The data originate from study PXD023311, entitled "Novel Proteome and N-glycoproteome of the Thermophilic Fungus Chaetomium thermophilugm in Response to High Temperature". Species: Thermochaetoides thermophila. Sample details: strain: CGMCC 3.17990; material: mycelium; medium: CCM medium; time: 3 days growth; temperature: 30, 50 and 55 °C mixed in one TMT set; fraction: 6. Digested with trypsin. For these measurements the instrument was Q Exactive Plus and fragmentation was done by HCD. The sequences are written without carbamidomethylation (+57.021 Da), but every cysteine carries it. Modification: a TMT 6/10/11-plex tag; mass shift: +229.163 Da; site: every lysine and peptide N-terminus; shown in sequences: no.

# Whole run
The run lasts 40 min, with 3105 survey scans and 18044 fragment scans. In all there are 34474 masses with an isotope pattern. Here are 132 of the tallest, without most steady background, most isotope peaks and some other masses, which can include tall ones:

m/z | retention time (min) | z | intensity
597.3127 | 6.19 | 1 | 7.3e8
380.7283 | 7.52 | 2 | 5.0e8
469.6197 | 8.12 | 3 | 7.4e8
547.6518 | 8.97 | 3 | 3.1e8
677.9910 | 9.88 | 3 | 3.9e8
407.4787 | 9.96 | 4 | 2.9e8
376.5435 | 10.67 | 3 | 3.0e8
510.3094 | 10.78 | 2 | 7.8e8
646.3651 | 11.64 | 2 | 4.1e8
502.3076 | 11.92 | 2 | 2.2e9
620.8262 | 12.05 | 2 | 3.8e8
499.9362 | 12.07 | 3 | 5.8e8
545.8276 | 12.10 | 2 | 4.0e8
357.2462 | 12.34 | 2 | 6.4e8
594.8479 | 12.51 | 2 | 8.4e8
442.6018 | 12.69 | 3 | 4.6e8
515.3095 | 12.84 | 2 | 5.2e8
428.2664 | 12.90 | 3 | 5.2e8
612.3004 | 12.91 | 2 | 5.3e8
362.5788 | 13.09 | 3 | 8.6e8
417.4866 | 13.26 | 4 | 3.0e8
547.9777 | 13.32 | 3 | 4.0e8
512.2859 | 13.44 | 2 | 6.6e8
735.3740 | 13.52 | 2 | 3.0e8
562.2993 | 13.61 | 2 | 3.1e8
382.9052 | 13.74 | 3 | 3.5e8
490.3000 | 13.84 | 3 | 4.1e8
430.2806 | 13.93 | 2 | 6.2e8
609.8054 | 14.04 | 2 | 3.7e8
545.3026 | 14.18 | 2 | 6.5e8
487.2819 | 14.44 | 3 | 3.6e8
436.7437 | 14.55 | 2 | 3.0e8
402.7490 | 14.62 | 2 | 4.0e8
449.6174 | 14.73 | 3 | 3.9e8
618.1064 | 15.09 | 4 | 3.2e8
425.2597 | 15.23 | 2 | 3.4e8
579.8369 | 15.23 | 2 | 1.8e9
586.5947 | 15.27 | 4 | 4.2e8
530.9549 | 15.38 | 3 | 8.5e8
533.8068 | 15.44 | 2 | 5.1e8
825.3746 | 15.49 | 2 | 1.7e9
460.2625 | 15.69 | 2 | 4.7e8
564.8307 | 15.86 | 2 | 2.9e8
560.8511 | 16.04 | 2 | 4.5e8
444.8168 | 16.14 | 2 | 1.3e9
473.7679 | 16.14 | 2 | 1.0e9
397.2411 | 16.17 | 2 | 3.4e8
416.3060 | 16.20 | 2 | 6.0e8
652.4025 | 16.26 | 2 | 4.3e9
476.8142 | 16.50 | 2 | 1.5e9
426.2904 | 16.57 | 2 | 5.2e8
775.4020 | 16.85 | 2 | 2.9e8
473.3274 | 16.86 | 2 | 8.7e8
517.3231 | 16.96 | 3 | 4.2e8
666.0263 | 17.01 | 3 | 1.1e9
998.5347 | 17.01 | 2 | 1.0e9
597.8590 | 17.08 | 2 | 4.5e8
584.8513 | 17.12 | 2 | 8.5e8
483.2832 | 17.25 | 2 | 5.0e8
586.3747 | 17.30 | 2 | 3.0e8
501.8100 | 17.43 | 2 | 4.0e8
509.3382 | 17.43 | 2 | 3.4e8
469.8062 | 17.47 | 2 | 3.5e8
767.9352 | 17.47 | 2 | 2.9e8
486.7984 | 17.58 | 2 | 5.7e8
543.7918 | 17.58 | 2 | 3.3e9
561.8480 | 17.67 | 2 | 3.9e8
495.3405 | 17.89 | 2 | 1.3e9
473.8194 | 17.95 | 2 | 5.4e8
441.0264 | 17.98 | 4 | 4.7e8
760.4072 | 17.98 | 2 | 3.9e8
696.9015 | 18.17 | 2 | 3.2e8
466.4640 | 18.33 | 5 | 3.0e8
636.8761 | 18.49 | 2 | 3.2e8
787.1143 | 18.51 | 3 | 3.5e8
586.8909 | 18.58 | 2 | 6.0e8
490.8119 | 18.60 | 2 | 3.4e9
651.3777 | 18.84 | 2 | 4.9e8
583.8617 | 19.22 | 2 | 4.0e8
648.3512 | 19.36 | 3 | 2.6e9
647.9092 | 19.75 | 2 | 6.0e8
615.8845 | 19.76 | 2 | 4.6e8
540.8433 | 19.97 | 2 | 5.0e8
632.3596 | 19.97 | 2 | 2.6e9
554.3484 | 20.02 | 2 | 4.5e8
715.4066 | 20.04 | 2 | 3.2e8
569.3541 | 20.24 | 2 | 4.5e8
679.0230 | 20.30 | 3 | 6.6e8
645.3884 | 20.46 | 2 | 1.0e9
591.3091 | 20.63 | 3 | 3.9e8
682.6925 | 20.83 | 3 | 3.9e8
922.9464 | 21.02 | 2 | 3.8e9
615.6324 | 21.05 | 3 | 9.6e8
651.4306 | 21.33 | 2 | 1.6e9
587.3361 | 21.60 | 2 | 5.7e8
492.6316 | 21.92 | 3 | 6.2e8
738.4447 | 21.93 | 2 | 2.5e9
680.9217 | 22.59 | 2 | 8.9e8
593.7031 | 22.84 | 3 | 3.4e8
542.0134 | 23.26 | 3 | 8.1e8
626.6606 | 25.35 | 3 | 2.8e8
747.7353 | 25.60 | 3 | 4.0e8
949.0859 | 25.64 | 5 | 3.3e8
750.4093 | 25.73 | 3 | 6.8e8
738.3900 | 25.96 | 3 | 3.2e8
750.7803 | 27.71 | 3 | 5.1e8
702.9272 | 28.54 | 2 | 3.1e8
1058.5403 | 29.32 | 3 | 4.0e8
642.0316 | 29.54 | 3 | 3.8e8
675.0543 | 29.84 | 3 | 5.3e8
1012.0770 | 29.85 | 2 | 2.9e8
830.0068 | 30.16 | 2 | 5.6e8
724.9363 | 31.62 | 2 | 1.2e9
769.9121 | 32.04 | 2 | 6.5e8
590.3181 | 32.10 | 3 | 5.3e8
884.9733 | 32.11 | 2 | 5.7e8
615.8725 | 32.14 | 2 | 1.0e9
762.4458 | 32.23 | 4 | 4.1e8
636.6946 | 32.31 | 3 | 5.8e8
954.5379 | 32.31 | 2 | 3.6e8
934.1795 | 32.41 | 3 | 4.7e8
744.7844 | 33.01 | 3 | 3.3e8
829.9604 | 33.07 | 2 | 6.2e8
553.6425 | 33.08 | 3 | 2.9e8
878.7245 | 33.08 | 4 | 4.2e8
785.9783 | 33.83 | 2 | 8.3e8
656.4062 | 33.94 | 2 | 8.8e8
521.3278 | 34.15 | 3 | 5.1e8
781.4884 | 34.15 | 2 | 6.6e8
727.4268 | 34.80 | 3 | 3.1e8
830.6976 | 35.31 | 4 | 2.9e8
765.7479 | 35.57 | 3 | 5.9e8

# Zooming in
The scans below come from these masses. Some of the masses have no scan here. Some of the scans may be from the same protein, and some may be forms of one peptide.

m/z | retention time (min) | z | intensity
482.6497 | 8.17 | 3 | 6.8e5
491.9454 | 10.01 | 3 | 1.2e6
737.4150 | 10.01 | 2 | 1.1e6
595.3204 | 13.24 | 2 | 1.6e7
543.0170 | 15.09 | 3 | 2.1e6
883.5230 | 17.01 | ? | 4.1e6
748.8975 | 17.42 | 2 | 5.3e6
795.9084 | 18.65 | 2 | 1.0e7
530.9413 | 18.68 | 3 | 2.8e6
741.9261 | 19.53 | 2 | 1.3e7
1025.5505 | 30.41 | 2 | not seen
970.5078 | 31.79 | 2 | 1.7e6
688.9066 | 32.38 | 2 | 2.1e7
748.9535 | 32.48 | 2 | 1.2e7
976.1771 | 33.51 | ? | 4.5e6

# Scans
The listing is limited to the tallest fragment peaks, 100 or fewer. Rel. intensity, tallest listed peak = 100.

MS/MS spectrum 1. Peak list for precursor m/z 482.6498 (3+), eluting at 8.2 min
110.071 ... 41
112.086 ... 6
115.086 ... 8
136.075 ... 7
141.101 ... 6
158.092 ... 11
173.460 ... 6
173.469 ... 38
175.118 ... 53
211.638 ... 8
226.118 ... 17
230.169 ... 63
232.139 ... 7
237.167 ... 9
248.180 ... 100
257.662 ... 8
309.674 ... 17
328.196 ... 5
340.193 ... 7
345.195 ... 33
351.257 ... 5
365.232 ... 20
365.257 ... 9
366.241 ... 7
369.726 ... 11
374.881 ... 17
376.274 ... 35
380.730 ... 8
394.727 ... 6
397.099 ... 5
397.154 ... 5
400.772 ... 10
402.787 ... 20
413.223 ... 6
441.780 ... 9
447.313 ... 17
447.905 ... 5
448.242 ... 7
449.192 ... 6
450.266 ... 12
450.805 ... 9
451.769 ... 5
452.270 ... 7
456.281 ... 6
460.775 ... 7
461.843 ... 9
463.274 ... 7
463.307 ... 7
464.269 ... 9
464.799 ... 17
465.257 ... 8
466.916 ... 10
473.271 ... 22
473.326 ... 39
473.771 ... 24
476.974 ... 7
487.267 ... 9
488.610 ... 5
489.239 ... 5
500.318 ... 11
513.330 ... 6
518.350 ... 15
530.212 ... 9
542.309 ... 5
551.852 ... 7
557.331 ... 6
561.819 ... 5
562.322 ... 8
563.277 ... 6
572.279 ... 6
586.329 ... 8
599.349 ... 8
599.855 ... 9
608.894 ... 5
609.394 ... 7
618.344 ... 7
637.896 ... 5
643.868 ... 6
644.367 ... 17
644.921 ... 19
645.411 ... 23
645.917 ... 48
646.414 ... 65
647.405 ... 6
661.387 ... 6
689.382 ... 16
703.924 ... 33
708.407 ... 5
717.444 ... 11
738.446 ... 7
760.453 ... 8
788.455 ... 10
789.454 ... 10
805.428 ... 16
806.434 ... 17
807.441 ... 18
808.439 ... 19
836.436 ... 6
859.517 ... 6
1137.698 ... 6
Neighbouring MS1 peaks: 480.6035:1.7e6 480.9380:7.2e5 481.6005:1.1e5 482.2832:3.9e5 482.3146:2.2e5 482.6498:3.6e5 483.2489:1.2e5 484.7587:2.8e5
Marked peaks: y_1 = 376.27, y_2 = 447.31, y_3 = 518.35, y_4 = 646.41, y_5 = 717.44, y_7 = 859.52, b_3++ = 365.26, b_4++ = 400.77, b_5++ = 464.80, b_6++ = 500.32, b_5-NH3++ = 456.28, precursor-NH3+++ = 476.97, tag ion = 230.17
What it could be: {"KAAAQAAK": "probable, 85%"}
From: 60S ribosomal protein L24-like protein (CTHT_0014380, G0S1P9, Chaetomium thermophilum)

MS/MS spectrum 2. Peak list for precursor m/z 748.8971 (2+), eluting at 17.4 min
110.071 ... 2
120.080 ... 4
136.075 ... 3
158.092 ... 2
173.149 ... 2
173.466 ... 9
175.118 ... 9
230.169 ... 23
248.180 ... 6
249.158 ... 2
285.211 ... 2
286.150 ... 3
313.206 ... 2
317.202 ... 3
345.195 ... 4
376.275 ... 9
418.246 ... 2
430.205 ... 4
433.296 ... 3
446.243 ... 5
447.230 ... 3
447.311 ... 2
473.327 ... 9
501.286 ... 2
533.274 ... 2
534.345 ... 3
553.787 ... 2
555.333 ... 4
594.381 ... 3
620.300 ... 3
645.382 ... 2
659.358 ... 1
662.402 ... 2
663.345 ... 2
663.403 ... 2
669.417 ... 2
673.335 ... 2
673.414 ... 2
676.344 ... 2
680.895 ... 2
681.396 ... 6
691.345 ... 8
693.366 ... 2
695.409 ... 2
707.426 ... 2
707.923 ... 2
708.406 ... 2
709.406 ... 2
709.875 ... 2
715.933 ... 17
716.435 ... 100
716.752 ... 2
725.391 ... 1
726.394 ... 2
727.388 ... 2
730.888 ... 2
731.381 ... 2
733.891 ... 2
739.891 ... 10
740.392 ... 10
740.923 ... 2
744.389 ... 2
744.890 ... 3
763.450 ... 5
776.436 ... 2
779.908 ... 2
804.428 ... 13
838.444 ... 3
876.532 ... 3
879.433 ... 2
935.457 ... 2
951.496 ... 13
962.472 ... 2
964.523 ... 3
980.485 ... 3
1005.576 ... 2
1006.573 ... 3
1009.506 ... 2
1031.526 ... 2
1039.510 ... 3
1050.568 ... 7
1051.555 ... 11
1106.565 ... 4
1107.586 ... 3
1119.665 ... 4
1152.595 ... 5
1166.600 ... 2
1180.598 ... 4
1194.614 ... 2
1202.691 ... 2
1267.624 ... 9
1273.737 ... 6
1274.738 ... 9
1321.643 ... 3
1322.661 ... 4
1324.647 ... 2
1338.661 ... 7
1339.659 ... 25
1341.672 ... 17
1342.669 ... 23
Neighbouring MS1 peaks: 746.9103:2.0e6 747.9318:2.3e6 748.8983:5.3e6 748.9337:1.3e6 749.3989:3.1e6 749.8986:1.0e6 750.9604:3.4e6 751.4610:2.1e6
Marked peaks: y_1 = 175.12, y_4 = 447.23, y_6 = 693.37, y_9 = 964.52, y_10 = 1051.56, y_11 = 1180.60, b_1 = 317.20, b_2 = 446.24, b_3 = 533.27, b_5 = 691.35, b_6 = 804.43, b_7 = 951.50, b_8 = 1050.57, b_9 = 1107.59, b_10 = 1194.61, y_1-NH3 = 158.09, y_2-NH3 = 286.15, y_4-NH3 = 430.21, y_6-NH3 = 676.34, b_5-H2O = 673.34, a_2 = 418.25, a_5 = 663.35, a_6 = 776.44, precursor-H2O++ = 739.89, imm F = 120.08, tag ion = 230.17, precursor-H2O++ isotope = 740.39
What it could be: {"SESSALFVGSQR": "secure, 99%"}
From: DNA replication licensing factor MCM4 (CTHT_0057150, G0SCG6, Chaetomium thermophilum)

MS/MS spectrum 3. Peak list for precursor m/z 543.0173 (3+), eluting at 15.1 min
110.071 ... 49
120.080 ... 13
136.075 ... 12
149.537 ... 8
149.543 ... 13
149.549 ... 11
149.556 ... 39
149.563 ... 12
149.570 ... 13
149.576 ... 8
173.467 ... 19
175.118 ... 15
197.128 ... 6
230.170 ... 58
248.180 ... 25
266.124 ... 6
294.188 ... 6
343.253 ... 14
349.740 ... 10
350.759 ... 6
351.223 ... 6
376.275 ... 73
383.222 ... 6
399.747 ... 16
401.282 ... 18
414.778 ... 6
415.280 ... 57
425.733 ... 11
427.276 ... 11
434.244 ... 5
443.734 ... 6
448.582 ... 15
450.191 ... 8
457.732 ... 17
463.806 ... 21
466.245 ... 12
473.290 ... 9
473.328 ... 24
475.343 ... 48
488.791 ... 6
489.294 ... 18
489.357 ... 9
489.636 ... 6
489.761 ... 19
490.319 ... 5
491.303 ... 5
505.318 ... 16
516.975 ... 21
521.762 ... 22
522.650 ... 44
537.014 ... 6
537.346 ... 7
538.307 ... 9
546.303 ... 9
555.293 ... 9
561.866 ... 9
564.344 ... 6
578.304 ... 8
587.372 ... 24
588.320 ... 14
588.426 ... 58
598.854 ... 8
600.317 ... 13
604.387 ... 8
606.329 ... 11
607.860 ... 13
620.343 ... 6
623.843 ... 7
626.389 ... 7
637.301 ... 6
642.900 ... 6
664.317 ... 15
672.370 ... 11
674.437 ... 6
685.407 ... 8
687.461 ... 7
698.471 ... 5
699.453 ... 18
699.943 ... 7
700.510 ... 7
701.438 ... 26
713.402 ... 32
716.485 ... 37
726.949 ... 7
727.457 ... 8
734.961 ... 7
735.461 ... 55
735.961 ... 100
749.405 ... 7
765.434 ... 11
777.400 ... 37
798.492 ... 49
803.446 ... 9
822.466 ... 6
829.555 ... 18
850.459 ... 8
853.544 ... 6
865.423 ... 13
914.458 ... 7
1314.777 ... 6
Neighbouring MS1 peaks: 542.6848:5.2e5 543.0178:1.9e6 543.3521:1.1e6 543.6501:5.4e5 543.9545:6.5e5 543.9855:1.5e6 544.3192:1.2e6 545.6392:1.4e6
Marked peaks: y_1 = 376.28, y_2 = 505.32, y_3 = 604.39, y_4 = 701.44, y_4++ = 351.22, y_5 = 798.49, y_5++ = 399.75, y_7++ = 642.90, b_1 = 343.25, b_2 = 700.51, b_2++ = 350.76, b_3 = 829.56, b_3++ = 415.28, b_4++ = 463.81, b_6++ = 561.87, b_7++ = 626.39, precursor-H2O+++ = 537.01, precursor-NH3+++ = 537.35, tag ion = 230.17
What it could be: {"LKEPPVEK": "secure, 99%"}
From: alkaline phosphatase (CTHT_0029330, G0S845, Chaetomium thermophilum)
Probably mixed in: M[Oxidation]EGTLHQLVK (3+, m/z 543.98): y_2 = 475.34, y_3 = 588.43, b_4 = 664.32, y_4 = 716.49, b_5 = 777.40, y_5 = 853.54, b_6 = 914.46

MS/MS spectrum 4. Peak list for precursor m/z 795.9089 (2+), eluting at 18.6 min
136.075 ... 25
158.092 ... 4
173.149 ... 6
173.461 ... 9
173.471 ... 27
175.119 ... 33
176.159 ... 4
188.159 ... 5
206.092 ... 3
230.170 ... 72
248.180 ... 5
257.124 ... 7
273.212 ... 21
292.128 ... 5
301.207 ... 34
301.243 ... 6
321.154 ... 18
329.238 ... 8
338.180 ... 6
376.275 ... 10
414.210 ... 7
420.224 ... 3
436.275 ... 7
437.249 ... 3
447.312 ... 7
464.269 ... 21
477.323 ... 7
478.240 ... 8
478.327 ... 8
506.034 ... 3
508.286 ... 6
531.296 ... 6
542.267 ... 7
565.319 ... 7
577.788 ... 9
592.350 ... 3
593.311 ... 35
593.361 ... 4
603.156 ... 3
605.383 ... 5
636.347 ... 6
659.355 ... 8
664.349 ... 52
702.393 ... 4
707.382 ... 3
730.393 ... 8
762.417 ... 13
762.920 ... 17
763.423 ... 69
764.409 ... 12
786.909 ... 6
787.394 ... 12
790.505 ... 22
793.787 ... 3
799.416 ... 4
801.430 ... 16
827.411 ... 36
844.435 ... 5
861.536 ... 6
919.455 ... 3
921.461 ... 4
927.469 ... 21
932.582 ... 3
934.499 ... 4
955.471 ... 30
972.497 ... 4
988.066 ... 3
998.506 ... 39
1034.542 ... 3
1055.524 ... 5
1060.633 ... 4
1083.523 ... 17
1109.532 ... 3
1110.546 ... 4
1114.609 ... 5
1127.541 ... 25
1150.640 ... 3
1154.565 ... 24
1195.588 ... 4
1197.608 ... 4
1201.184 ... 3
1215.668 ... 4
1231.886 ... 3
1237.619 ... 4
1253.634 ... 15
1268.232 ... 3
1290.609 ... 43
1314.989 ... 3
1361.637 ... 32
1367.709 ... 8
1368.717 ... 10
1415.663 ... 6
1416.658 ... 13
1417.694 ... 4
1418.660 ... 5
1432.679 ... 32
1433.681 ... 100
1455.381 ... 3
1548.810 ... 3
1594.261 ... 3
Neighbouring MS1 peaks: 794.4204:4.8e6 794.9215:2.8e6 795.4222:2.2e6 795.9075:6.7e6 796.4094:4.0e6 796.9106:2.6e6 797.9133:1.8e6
Marked peaks: y_1 = 175.12, y_2 = 338.18, y_3 = 437.25, y_4 = 508.29, y_5 = 636.35, y_6 = 764.41, y_7 = 927.47, y_8 = 998.51, y_9 = 1127.54, y_10 = 1290.61, b_1 = 301.21, b_2 = 464.27, b_3 = 593.31, b_4 = 664.35, b_5 = 827.41, b_6 = 955.47, b_7 = 1083.52, b_8 = 1154.57, b_9 = 1253.63, y_1-NH3 = 158.09, y_2-NH3 = 321.15, y_3-NH3 = 420.22, y_9-H2O = 1109.53, a_1 = 273.21, a_2 = 436.28, a_3 = 565.32, a_5 = 799.42, precursor-H2O++ = 786.91, precursor-NH3++ = 787.39, int. QQ = 257.12, int. YQ = 292.13, imm Y = 136.08, tag ion = 230.17
What it could be: {"AYEAYQQAVYR": "secure, 99%"}
From: Uncharacterized protein (CTHT_0004500, G0RXW2, Chaetomium thermophilum)

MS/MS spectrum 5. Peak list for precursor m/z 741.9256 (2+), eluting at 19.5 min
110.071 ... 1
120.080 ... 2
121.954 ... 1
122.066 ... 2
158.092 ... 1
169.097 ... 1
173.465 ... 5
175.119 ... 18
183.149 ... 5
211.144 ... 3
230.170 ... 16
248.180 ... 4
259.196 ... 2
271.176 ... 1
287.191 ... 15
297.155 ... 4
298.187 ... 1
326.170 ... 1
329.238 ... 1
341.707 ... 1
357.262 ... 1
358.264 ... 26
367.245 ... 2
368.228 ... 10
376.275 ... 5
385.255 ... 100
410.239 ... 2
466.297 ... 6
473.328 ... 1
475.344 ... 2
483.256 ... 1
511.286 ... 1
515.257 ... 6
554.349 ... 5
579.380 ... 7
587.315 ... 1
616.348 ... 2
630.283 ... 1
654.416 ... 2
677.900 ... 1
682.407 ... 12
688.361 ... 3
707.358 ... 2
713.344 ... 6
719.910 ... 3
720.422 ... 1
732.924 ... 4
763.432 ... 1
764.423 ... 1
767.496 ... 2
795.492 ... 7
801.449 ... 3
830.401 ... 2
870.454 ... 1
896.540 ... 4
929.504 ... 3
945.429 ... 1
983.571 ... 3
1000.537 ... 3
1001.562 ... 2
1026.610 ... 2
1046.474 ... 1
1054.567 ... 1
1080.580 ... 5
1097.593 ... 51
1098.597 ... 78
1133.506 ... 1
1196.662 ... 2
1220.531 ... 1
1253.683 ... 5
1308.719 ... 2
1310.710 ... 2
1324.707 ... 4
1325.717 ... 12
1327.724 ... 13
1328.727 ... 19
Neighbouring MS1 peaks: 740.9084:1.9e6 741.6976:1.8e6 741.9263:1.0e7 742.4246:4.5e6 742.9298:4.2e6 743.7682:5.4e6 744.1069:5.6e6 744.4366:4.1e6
Marked peaks: y_1 = 175.12, y_3 = 385.26, y_5 = 587.32, y_6 = 688.36, y_7 = 801.45, y_8 = 929.50, y_9 = 1000.54, y_10 = 1097.59, y_11 = 1196.66, b_1 = 287.19, b_4 = 554.35, b_5 = 682.41, b_6 = 795.49, b_7 = 896.54, b_8 = 983.57, b_9 = 1098.60, y_1-NH3 = 158.09, y_2-NH3 = 271.18, y_3-H2O = 367.25, y_3-NH3 = 368.23, y_4-NH3 = 483.26, b_9-H2O = 1080.58, a_1 = 259.20, a_2 = 358.26, a_5 = 654.42, a_6 = 767.50, precursor-H2O++ = 732.92, int. PA = 169.10, int. PI-CO = 183.15, int. PI = 211.14, int. PAQ = 297.16, int. DPI = 326.17, int. PAQL = 410.24, int. PAQLT = 511.29, tag ion = 230.17
What it could be: {"GVPAQLTSDPIR": "secure, 99%"}
From: Putative phenylalanine protein (CTHT_0020200, G0S396, Chaetomium thermophilum)
Probably mixed in: VHIPLSESSTDSIDGPADR (3+, m/z 742.38): b_2 = 466.30, y_5 = 515.26, b_3 = 579.38, y_6 = 630.28, y_8 = 830.40, y_9 = 945.43, y_10 = 1046.47, y_11 = 1133.51, y_12 = 1220.53

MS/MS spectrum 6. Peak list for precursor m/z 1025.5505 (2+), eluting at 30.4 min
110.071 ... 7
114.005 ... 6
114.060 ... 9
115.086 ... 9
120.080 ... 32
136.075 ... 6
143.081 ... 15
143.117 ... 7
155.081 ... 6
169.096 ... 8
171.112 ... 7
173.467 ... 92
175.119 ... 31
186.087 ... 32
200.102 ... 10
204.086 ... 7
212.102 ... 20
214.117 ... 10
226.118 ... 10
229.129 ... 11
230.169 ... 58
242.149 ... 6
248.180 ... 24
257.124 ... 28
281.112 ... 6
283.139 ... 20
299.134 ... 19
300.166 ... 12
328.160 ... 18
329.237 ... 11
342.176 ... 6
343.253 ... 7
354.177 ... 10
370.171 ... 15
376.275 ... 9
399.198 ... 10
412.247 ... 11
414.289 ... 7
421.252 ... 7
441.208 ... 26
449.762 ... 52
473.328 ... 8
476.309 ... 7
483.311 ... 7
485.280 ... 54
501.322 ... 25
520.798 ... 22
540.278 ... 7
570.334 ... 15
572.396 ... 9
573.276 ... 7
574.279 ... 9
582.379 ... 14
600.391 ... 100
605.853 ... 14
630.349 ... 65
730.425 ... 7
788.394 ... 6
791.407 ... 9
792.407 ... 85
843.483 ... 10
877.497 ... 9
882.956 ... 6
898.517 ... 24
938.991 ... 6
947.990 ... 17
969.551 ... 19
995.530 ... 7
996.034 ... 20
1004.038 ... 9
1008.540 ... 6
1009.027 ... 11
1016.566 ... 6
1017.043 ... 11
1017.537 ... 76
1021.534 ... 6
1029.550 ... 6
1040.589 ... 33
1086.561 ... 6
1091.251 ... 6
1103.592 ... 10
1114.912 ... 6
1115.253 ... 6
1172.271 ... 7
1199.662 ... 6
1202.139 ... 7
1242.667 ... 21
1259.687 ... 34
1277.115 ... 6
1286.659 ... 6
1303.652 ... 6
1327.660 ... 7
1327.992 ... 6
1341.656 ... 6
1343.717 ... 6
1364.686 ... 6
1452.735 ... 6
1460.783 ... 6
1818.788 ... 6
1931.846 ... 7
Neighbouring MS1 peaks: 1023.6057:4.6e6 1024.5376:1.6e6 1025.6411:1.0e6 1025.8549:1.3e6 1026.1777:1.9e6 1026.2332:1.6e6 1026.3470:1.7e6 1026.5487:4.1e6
Marked peaks: none
What it could be: none found

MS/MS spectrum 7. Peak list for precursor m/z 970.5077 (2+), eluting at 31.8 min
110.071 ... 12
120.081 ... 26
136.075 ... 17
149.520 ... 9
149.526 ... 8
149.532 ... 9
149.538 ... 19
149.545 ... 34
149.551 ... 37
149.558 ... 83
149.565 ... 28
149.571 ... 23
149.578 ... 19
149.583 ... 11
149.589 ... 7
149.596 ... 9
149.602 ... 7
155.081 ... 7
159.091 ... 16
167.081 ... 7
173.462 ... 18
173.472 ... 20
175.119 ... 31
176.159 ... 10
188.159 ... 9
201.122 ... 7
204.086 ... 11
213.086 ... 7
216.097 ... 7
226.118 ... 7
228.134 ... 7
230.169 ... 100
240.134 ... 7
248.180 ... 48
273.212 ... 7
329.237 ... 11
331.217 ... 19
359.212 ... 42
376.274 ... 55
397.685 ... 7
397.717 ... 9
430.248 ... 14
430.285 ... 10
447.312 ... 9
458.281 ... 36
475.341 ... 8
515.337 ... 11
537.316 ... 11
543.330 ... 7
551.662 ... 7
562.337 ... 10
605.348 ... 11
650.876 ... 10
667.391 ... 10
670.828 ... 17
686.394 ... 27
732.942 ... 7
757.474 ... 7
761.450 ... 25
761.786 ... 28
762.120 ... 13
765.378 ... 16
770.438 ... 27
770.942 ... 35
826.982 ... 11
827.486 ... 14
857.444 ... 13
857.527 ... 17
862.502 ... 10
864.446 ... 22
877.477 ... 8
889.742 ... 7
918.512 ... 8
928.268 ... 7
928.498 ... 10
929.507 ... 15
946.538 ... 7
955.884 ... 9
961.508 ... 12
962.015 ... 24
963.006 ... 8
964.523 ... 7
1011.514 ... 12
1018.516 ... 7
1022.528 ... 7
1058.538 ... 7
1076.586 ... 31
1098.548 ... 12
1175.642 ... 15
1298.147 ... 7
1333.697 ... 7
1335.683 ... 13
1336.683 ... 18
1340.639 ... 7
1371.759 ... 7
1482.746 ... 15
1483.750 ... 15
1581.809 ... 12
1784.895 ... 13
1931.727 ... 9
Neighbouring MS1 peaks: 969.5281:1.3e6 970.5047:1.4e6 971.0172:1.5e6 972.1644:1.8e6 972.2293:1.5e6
Marked peaks: y_1 = 175.12, y_9 = 929.51, y_10 = 1076.59, y_11 = 1175.64, y_12 = 1335.68, y_13 = 1482.75, y_14 = 1581.81, b_1 = 359.21, b_2 = 458.28, b_3 = 605.35, b_4 = 765.38, b_5 = 864.45, b_6 = 1011.51, b_7 = 1098.55, b_10 = 1340.64, a_1 = 331.22, a_2 = 430.29, precursor-H2O++ = 961.51, imm F = 120.08, tag ion = 230.17, precursor-H2O++ isotope = 962.02, y_12 isotope = 1336.68, y_13 isotope = 1483.75
What it could be: {"EVFCVFSGQGVVNLR": "probable, 90%"}
From: Uncharacterized protein (CTHT_0068880, G0SH65, Chaetomium thermophilum)

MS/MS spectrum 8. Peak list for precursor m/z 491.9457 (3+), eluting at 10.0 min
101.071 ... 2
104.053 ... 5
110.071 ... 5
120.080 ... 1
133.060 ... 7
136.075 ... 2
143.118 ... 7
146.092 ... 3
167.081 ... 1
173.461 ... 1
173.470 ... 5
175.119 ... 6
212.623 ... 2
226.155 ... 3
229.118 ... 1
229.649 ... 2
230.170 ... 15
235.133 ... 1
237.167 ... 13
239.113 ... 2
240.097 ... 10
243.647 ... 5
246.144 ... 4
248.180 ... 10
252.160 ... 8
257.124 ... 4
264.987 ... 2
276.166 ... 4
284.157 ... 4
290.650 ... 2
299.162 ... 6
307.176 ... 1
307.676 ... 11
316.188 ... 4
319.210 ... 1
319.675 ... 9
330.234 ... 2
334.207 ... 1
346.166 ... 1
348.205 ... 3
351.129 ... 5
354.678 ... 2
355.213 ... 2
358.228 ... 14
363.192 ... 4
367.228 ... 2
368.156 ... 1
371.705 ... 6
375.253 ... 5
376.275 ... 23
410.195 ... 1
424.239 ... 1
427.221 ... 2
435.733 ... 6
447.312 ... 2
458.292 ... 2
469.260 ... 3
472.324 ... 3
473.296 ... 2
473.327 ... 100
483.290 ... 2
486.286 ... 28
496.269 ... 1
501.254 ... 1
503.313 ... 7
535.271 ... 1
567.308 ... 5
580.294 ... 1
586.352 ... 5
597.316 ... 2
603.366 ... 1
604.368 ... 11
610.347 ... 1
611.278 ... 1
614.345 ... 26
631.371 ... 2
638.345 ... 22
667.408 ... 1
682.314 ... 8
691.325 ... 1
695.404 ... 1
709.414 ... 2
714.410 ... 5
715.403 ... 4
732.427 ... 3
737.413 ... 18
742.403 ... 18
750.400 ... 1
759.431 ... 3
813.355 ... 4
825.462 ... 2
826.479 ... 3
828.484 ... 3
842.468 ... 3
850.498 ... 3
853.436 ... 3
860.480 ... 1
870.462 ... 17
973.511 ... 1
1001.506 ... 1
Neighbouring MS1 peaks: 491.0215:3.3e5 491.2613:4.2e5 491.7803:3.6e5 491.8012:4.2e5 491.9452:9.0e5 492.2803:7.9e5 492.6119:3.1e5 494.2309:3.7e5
Marked peaks: y_1 = 376.28, y_2 = 473.33, y_2++ = 237.17, y_3 = 604.37, y_4 = 732.43, y_5 = 860.48, b_1 = 358.23, b_2 = 486.29, b_3 = 614.35, b_4 = 742.40, b_5 = 870.46, b_6 = 1001.51, y_4-NH3 = 715.40, b_2-NH3 = 469.26, b_3-NH3 = 597.32, b_5-NH3 = 853.44, a_1 = 330.23, a_2 = 458.29, a_3 = 586.35, a_4 = 714.41, a_5 = 842.47, a_6 = 973.51, precursor++ = 737.41, int. QQ = 257.12, imm Q = 101.07, imm M = 104.05, tag ion = 230.17
What it could be: {"QQQQQMPK": "secure, 99%"}
From: Mitochondrial thiamine pyrophosphate carrier 1 (CTHT_0045240, G0S9B6, Chaetomium thermophilum)

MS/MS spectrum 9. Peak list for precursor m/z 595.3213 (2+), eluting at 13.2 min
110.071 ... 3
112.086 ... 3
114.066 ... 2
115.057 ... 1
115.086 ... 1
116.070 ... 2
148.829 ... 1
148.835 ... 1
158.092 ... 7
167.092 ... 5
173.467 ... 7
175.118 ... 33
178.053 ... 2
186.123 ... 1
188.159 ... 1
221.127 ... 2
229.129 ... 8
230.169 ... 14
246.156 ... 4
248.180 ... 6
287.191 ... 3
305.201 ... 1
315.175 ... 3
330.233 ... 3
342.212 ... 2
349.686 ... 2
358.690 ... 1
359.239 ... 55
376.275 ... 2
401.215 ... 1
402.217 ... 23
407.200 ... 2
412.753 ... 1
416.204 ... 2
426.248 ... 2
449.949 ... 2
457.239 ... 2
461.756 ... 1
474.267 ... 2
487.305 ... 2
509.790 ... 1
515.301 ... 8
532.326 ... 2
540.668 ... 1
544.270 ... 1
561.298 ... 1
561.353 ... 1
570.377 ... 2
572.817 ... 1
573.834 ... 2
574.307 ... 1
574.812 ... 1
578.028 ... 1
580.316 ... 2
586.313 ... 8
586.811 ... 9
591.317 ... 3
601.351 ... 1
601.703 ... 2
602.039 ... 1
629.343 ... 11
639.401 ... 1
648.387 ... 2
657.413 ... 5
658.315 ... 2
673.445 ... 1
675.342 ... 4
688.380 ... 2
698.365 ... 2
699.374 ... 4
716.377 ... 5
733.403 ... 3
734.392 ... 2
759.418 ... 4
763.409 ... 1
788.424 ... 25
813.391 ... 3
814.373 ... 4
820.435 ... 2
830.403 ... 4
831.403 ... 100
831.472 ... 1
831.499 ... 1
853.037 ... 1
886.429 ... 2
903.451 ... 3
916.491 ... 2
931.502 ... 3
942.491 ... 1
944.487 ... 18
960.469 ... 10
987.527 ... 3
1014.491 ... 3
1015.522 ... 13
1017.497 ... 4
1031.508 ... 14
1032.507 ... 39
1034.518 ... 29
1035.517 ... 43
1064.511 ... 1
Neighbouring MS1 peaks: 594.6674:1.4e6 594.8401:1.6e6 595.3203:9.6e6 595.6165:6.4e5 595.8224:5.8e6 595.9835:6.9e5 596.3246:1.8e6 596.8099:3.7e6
Marked peaks: y_1 = 175.12, y_2 = 246.16, y_3 = 359.24, y_4 = 474.27, y_5 = 561.30, y_6 = 675.34, y_7 = 788.42, y_8 = 903.45, b_1 = 287.19, b_2 = 402.22, b_3 = 515.30, b_4 = 629.34, b_5 = 716.38, b_6 = 831.40, b_7 = 944.49, b_8 = 1015.52, y_1-NH3 = 158.09, y_2-NH3 = 229.13, y_3-NH3 = 342.21, y_4-NH3 = 457.24, y_5-NH3 = 544.27, y_6-NH3 = 658.32, y_8-NH3 = 886.43, b_5-H2O = 698.37, b_6-H2O = 813.39, b_6-NH3 = 814.37, a_3 = 487.31, a_4 = 601.35, a_5 = 688.38, a_7 = 916.49, a_8 = 987.53, precursor-H2O++ = 586.31, precursor-NH3++ = 586.81, imm R-NH3 = 112.09, tag ion = 230.17
What it could be: {"GDINSDLAR": "secure, 99%"}
From: DNA replication licensing factor MCM4 (CTHT_0057150, G0SCG6, Chaetomium thermophilum)

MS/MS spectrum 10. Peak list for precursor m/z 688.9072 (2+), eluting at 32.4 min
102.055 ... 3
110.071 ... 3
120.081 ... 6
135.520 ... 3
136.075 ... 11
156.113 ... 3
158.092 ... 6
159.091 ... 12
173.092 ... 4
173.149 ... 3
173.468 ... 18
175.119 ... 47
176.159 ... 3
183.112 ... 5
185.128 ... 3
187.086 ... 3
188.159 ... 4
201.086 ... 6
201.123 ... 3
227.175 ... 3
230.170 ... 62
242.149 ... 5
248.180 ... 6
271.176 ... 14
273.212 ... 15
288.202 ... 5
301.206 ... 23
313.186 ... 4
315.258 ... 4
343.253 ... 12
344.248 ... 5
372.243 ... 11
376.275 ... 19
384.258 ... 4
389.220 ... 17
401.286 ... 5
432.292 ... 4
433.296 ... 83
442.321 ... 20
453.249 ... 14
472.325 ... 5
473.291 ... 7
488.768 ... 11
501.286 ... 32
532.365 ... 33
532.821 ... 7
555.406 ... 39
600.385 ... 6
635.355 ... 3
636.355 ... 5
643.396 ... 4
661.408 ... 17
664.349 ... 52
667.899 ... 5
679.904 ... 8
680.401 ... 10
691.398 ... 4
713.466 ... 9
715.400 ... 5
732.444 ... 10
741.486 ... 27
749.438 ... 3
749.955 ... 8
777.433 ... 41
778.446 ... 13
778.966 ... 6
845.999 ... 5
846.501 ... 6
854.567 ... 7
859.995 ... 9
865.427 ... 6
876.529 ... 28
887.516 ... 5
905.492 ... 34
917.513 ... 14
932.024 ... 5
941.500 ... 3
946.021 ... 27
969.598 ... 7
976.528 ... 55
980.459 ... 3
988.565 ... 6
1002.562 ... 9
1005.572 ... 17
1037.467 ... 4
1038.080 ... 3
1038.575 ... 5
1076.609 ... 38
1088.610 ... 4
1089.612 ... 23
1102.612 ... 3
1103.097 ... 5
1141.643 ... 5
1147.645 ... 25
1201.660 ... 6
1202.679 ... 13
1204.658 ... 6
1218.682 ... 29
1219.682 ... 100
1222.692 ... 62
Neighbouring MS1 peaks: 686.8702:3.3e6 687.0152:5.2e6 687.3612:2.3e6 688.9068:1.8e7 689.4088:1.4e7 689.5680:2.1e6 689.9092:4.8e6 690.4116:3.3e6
Marked peaks: y_1 = 175.12, y_2 = 288.20, y_3 = 401.29, y_4 = 472.33, y_5 = 600.39, y_6 = 713.47, y_7 = 876.53, y_8 = 1005.57, y_9 = 1076.61, b_1 = 301.21, b_2 = 372.24, b_3 = 501.29, b_4 = 664.35, b_5 = 777.43, b_6 = 905.49, b_7 = 976.53, b_8 = 1089.61, y_1-NH3 = 158.09, y_2-NH3 = 271.18, y_3-NH3 = 384.26, a_1 = 273.21, a_2 = 344.25, a_3 = 473.29, a_4 = 636.36, a_5 = 749.44, precursor-H2O++ = 679.90, int. LQA = 313.19, imm E = 102.06, imm Y = 136.08, tag ion = 230.17, precursor-H2O++ isotope = 680.40
What it could be: {"AAEYLQAILR": "secure, 99%"}
From: Uncharacterized protein (CTHT_0004500, G0RXW2, Chaetomium thermophilum)

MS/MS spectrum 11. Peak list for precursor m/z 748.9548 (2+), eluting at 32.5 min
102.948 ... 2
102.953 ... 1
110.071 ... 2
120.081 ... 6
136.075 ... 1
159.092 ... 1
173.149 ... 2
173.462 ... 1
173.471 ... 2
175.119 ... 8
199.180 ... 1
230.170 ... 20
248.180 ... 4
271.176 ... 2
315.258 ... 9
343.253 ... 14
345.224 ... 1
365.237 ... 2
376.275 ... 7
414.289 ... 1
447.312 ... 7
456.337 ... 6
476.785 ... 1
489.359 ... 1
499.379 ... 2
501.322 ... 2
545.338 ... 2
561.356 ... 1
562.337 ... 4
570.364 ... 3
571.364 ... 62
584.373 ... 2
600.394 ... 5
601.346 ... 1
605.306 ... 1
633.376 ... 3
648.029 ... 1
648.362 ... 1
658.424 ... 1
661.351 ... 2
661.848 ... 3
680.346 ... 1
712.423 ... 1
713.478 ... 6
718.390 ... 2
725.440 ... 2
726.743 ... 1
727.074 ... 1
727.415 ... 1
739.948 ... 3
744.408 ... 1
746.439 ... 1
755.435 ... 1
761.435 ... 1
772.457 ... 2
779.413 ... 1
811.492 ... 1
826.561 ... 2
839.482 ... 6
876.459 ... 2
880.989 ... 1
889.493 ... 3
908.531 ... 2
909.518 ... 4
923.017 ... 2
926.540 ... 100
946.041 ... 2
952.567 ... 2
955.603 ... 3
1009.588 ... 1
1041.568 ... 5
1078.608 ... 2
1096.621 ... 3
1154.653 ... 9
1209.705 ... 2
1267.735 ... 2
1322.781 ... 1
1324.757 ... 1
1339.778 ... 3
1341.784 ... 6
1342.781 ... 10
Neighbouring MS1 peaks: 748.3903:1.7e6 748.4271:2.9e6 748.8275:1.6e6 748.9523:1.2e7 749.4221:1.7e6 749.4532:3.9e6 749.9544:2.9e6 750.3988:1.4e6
Marked peaks: y_1 = 175.12, y_5 = 545.34, y_6 = 658.42, y_9 = 926.54, y_10 = 1041.57, y_11 = 1154.65, b_1 = 343.25, b_2 = 456.34, b_3 = 571.36, b_5 = 725.44, b_6 = 839.48, b_7 = 952.57, b_8 = 1009.59, b_9 = 1096.62, b_10 = 1209.71, b_11 = 1322.78, y_2-NH3 = 271.18, y_7-NH3 = 755.44, y_9-H2O = 908.53, y_9-NH3 = 909.52, b_9-H2O = 1078.61, a_1 = 315.26, a_6 = 811.49, precursor-H2O++ = 739.95, tag ion = 230.17
What it could be: {"ILDPGNLGSILR": "secure, 99%"}
From: rRNA methyltransferase 1, mitochondrial (CTHT_0051720, G0SDG7, Chaetomium thermophilum)

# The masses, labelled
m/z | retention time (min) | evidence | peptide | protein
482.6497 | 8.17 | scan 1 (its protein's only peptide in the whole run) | KAAAQAAK | 60S ribosomal protein L24-like protein (G0S1P9) (rests on one peptide)
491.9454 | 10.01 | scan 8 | QQQQQMPK | Mitochondrial thiamine pyrophosphate carrier 1 (G0S9B6)
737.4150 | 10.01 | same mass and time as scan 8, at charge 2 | QQQQQMPK | Mitochondrial thiamine pyrophosphate carrier 1 (G0S9B6)
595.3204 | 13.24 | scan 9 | GDINSDLAR | DNA replication licensing factor MCM4 (G0SCG6)
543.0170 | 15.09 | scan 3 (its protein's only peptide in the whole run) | LKEPPVEK | alkaline phosphatase (G0S845) (rests on one peptide)
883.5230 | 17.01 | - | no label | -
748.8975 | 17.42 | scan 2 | SESSALFVGSQR | DNA replication licensing factor MCM4 (G0SCG6)
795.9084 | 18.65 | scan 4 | AYEAYQQAVYR | Uncharacterized protein (G0RXW2)
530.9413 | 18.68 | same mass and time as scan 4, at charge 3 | AYEAYQQAVYR | Uncharacterized protein (G0RXW2)
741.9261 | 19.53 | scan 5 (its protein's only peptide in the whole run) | GVPAQLTSDPIR | Putative phenylalanine protein (G0S396) (rests on one peptide)
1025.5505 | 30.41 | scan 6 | no label | -
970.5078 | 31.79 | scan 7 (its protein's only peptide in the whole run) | EVFCVFSGQGVVNLR | Uncharacterized protein (G0SH65) (rests on one peptide)
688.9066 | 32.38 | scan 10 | AAEYLQAILR | Uncharacterized protein (G0RXW2)
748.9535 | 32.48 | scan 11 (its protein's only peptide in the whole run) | ILDPGNLGSILR | rRNA methyltransferase 1, mitochondrial (G0SDG7) (rests on one peptide)
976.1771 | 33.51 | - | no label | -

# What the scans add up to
- Scans 2 and 9: 2 peptides of DNA replication licensing factor MCM4 (CTHT_0057150, G0SCG6, Chaetomium thermophilum). These scans cover residues 115-126 and 135-143 of its 1017 residues.
- Scans 4 and 10: 2 peptides of Uncharacterized protein (CTHT_0004500, G0RXW2, Chaetomium thermophilum). These scans cover residues 95-104 and 311-321 of its 896 residues.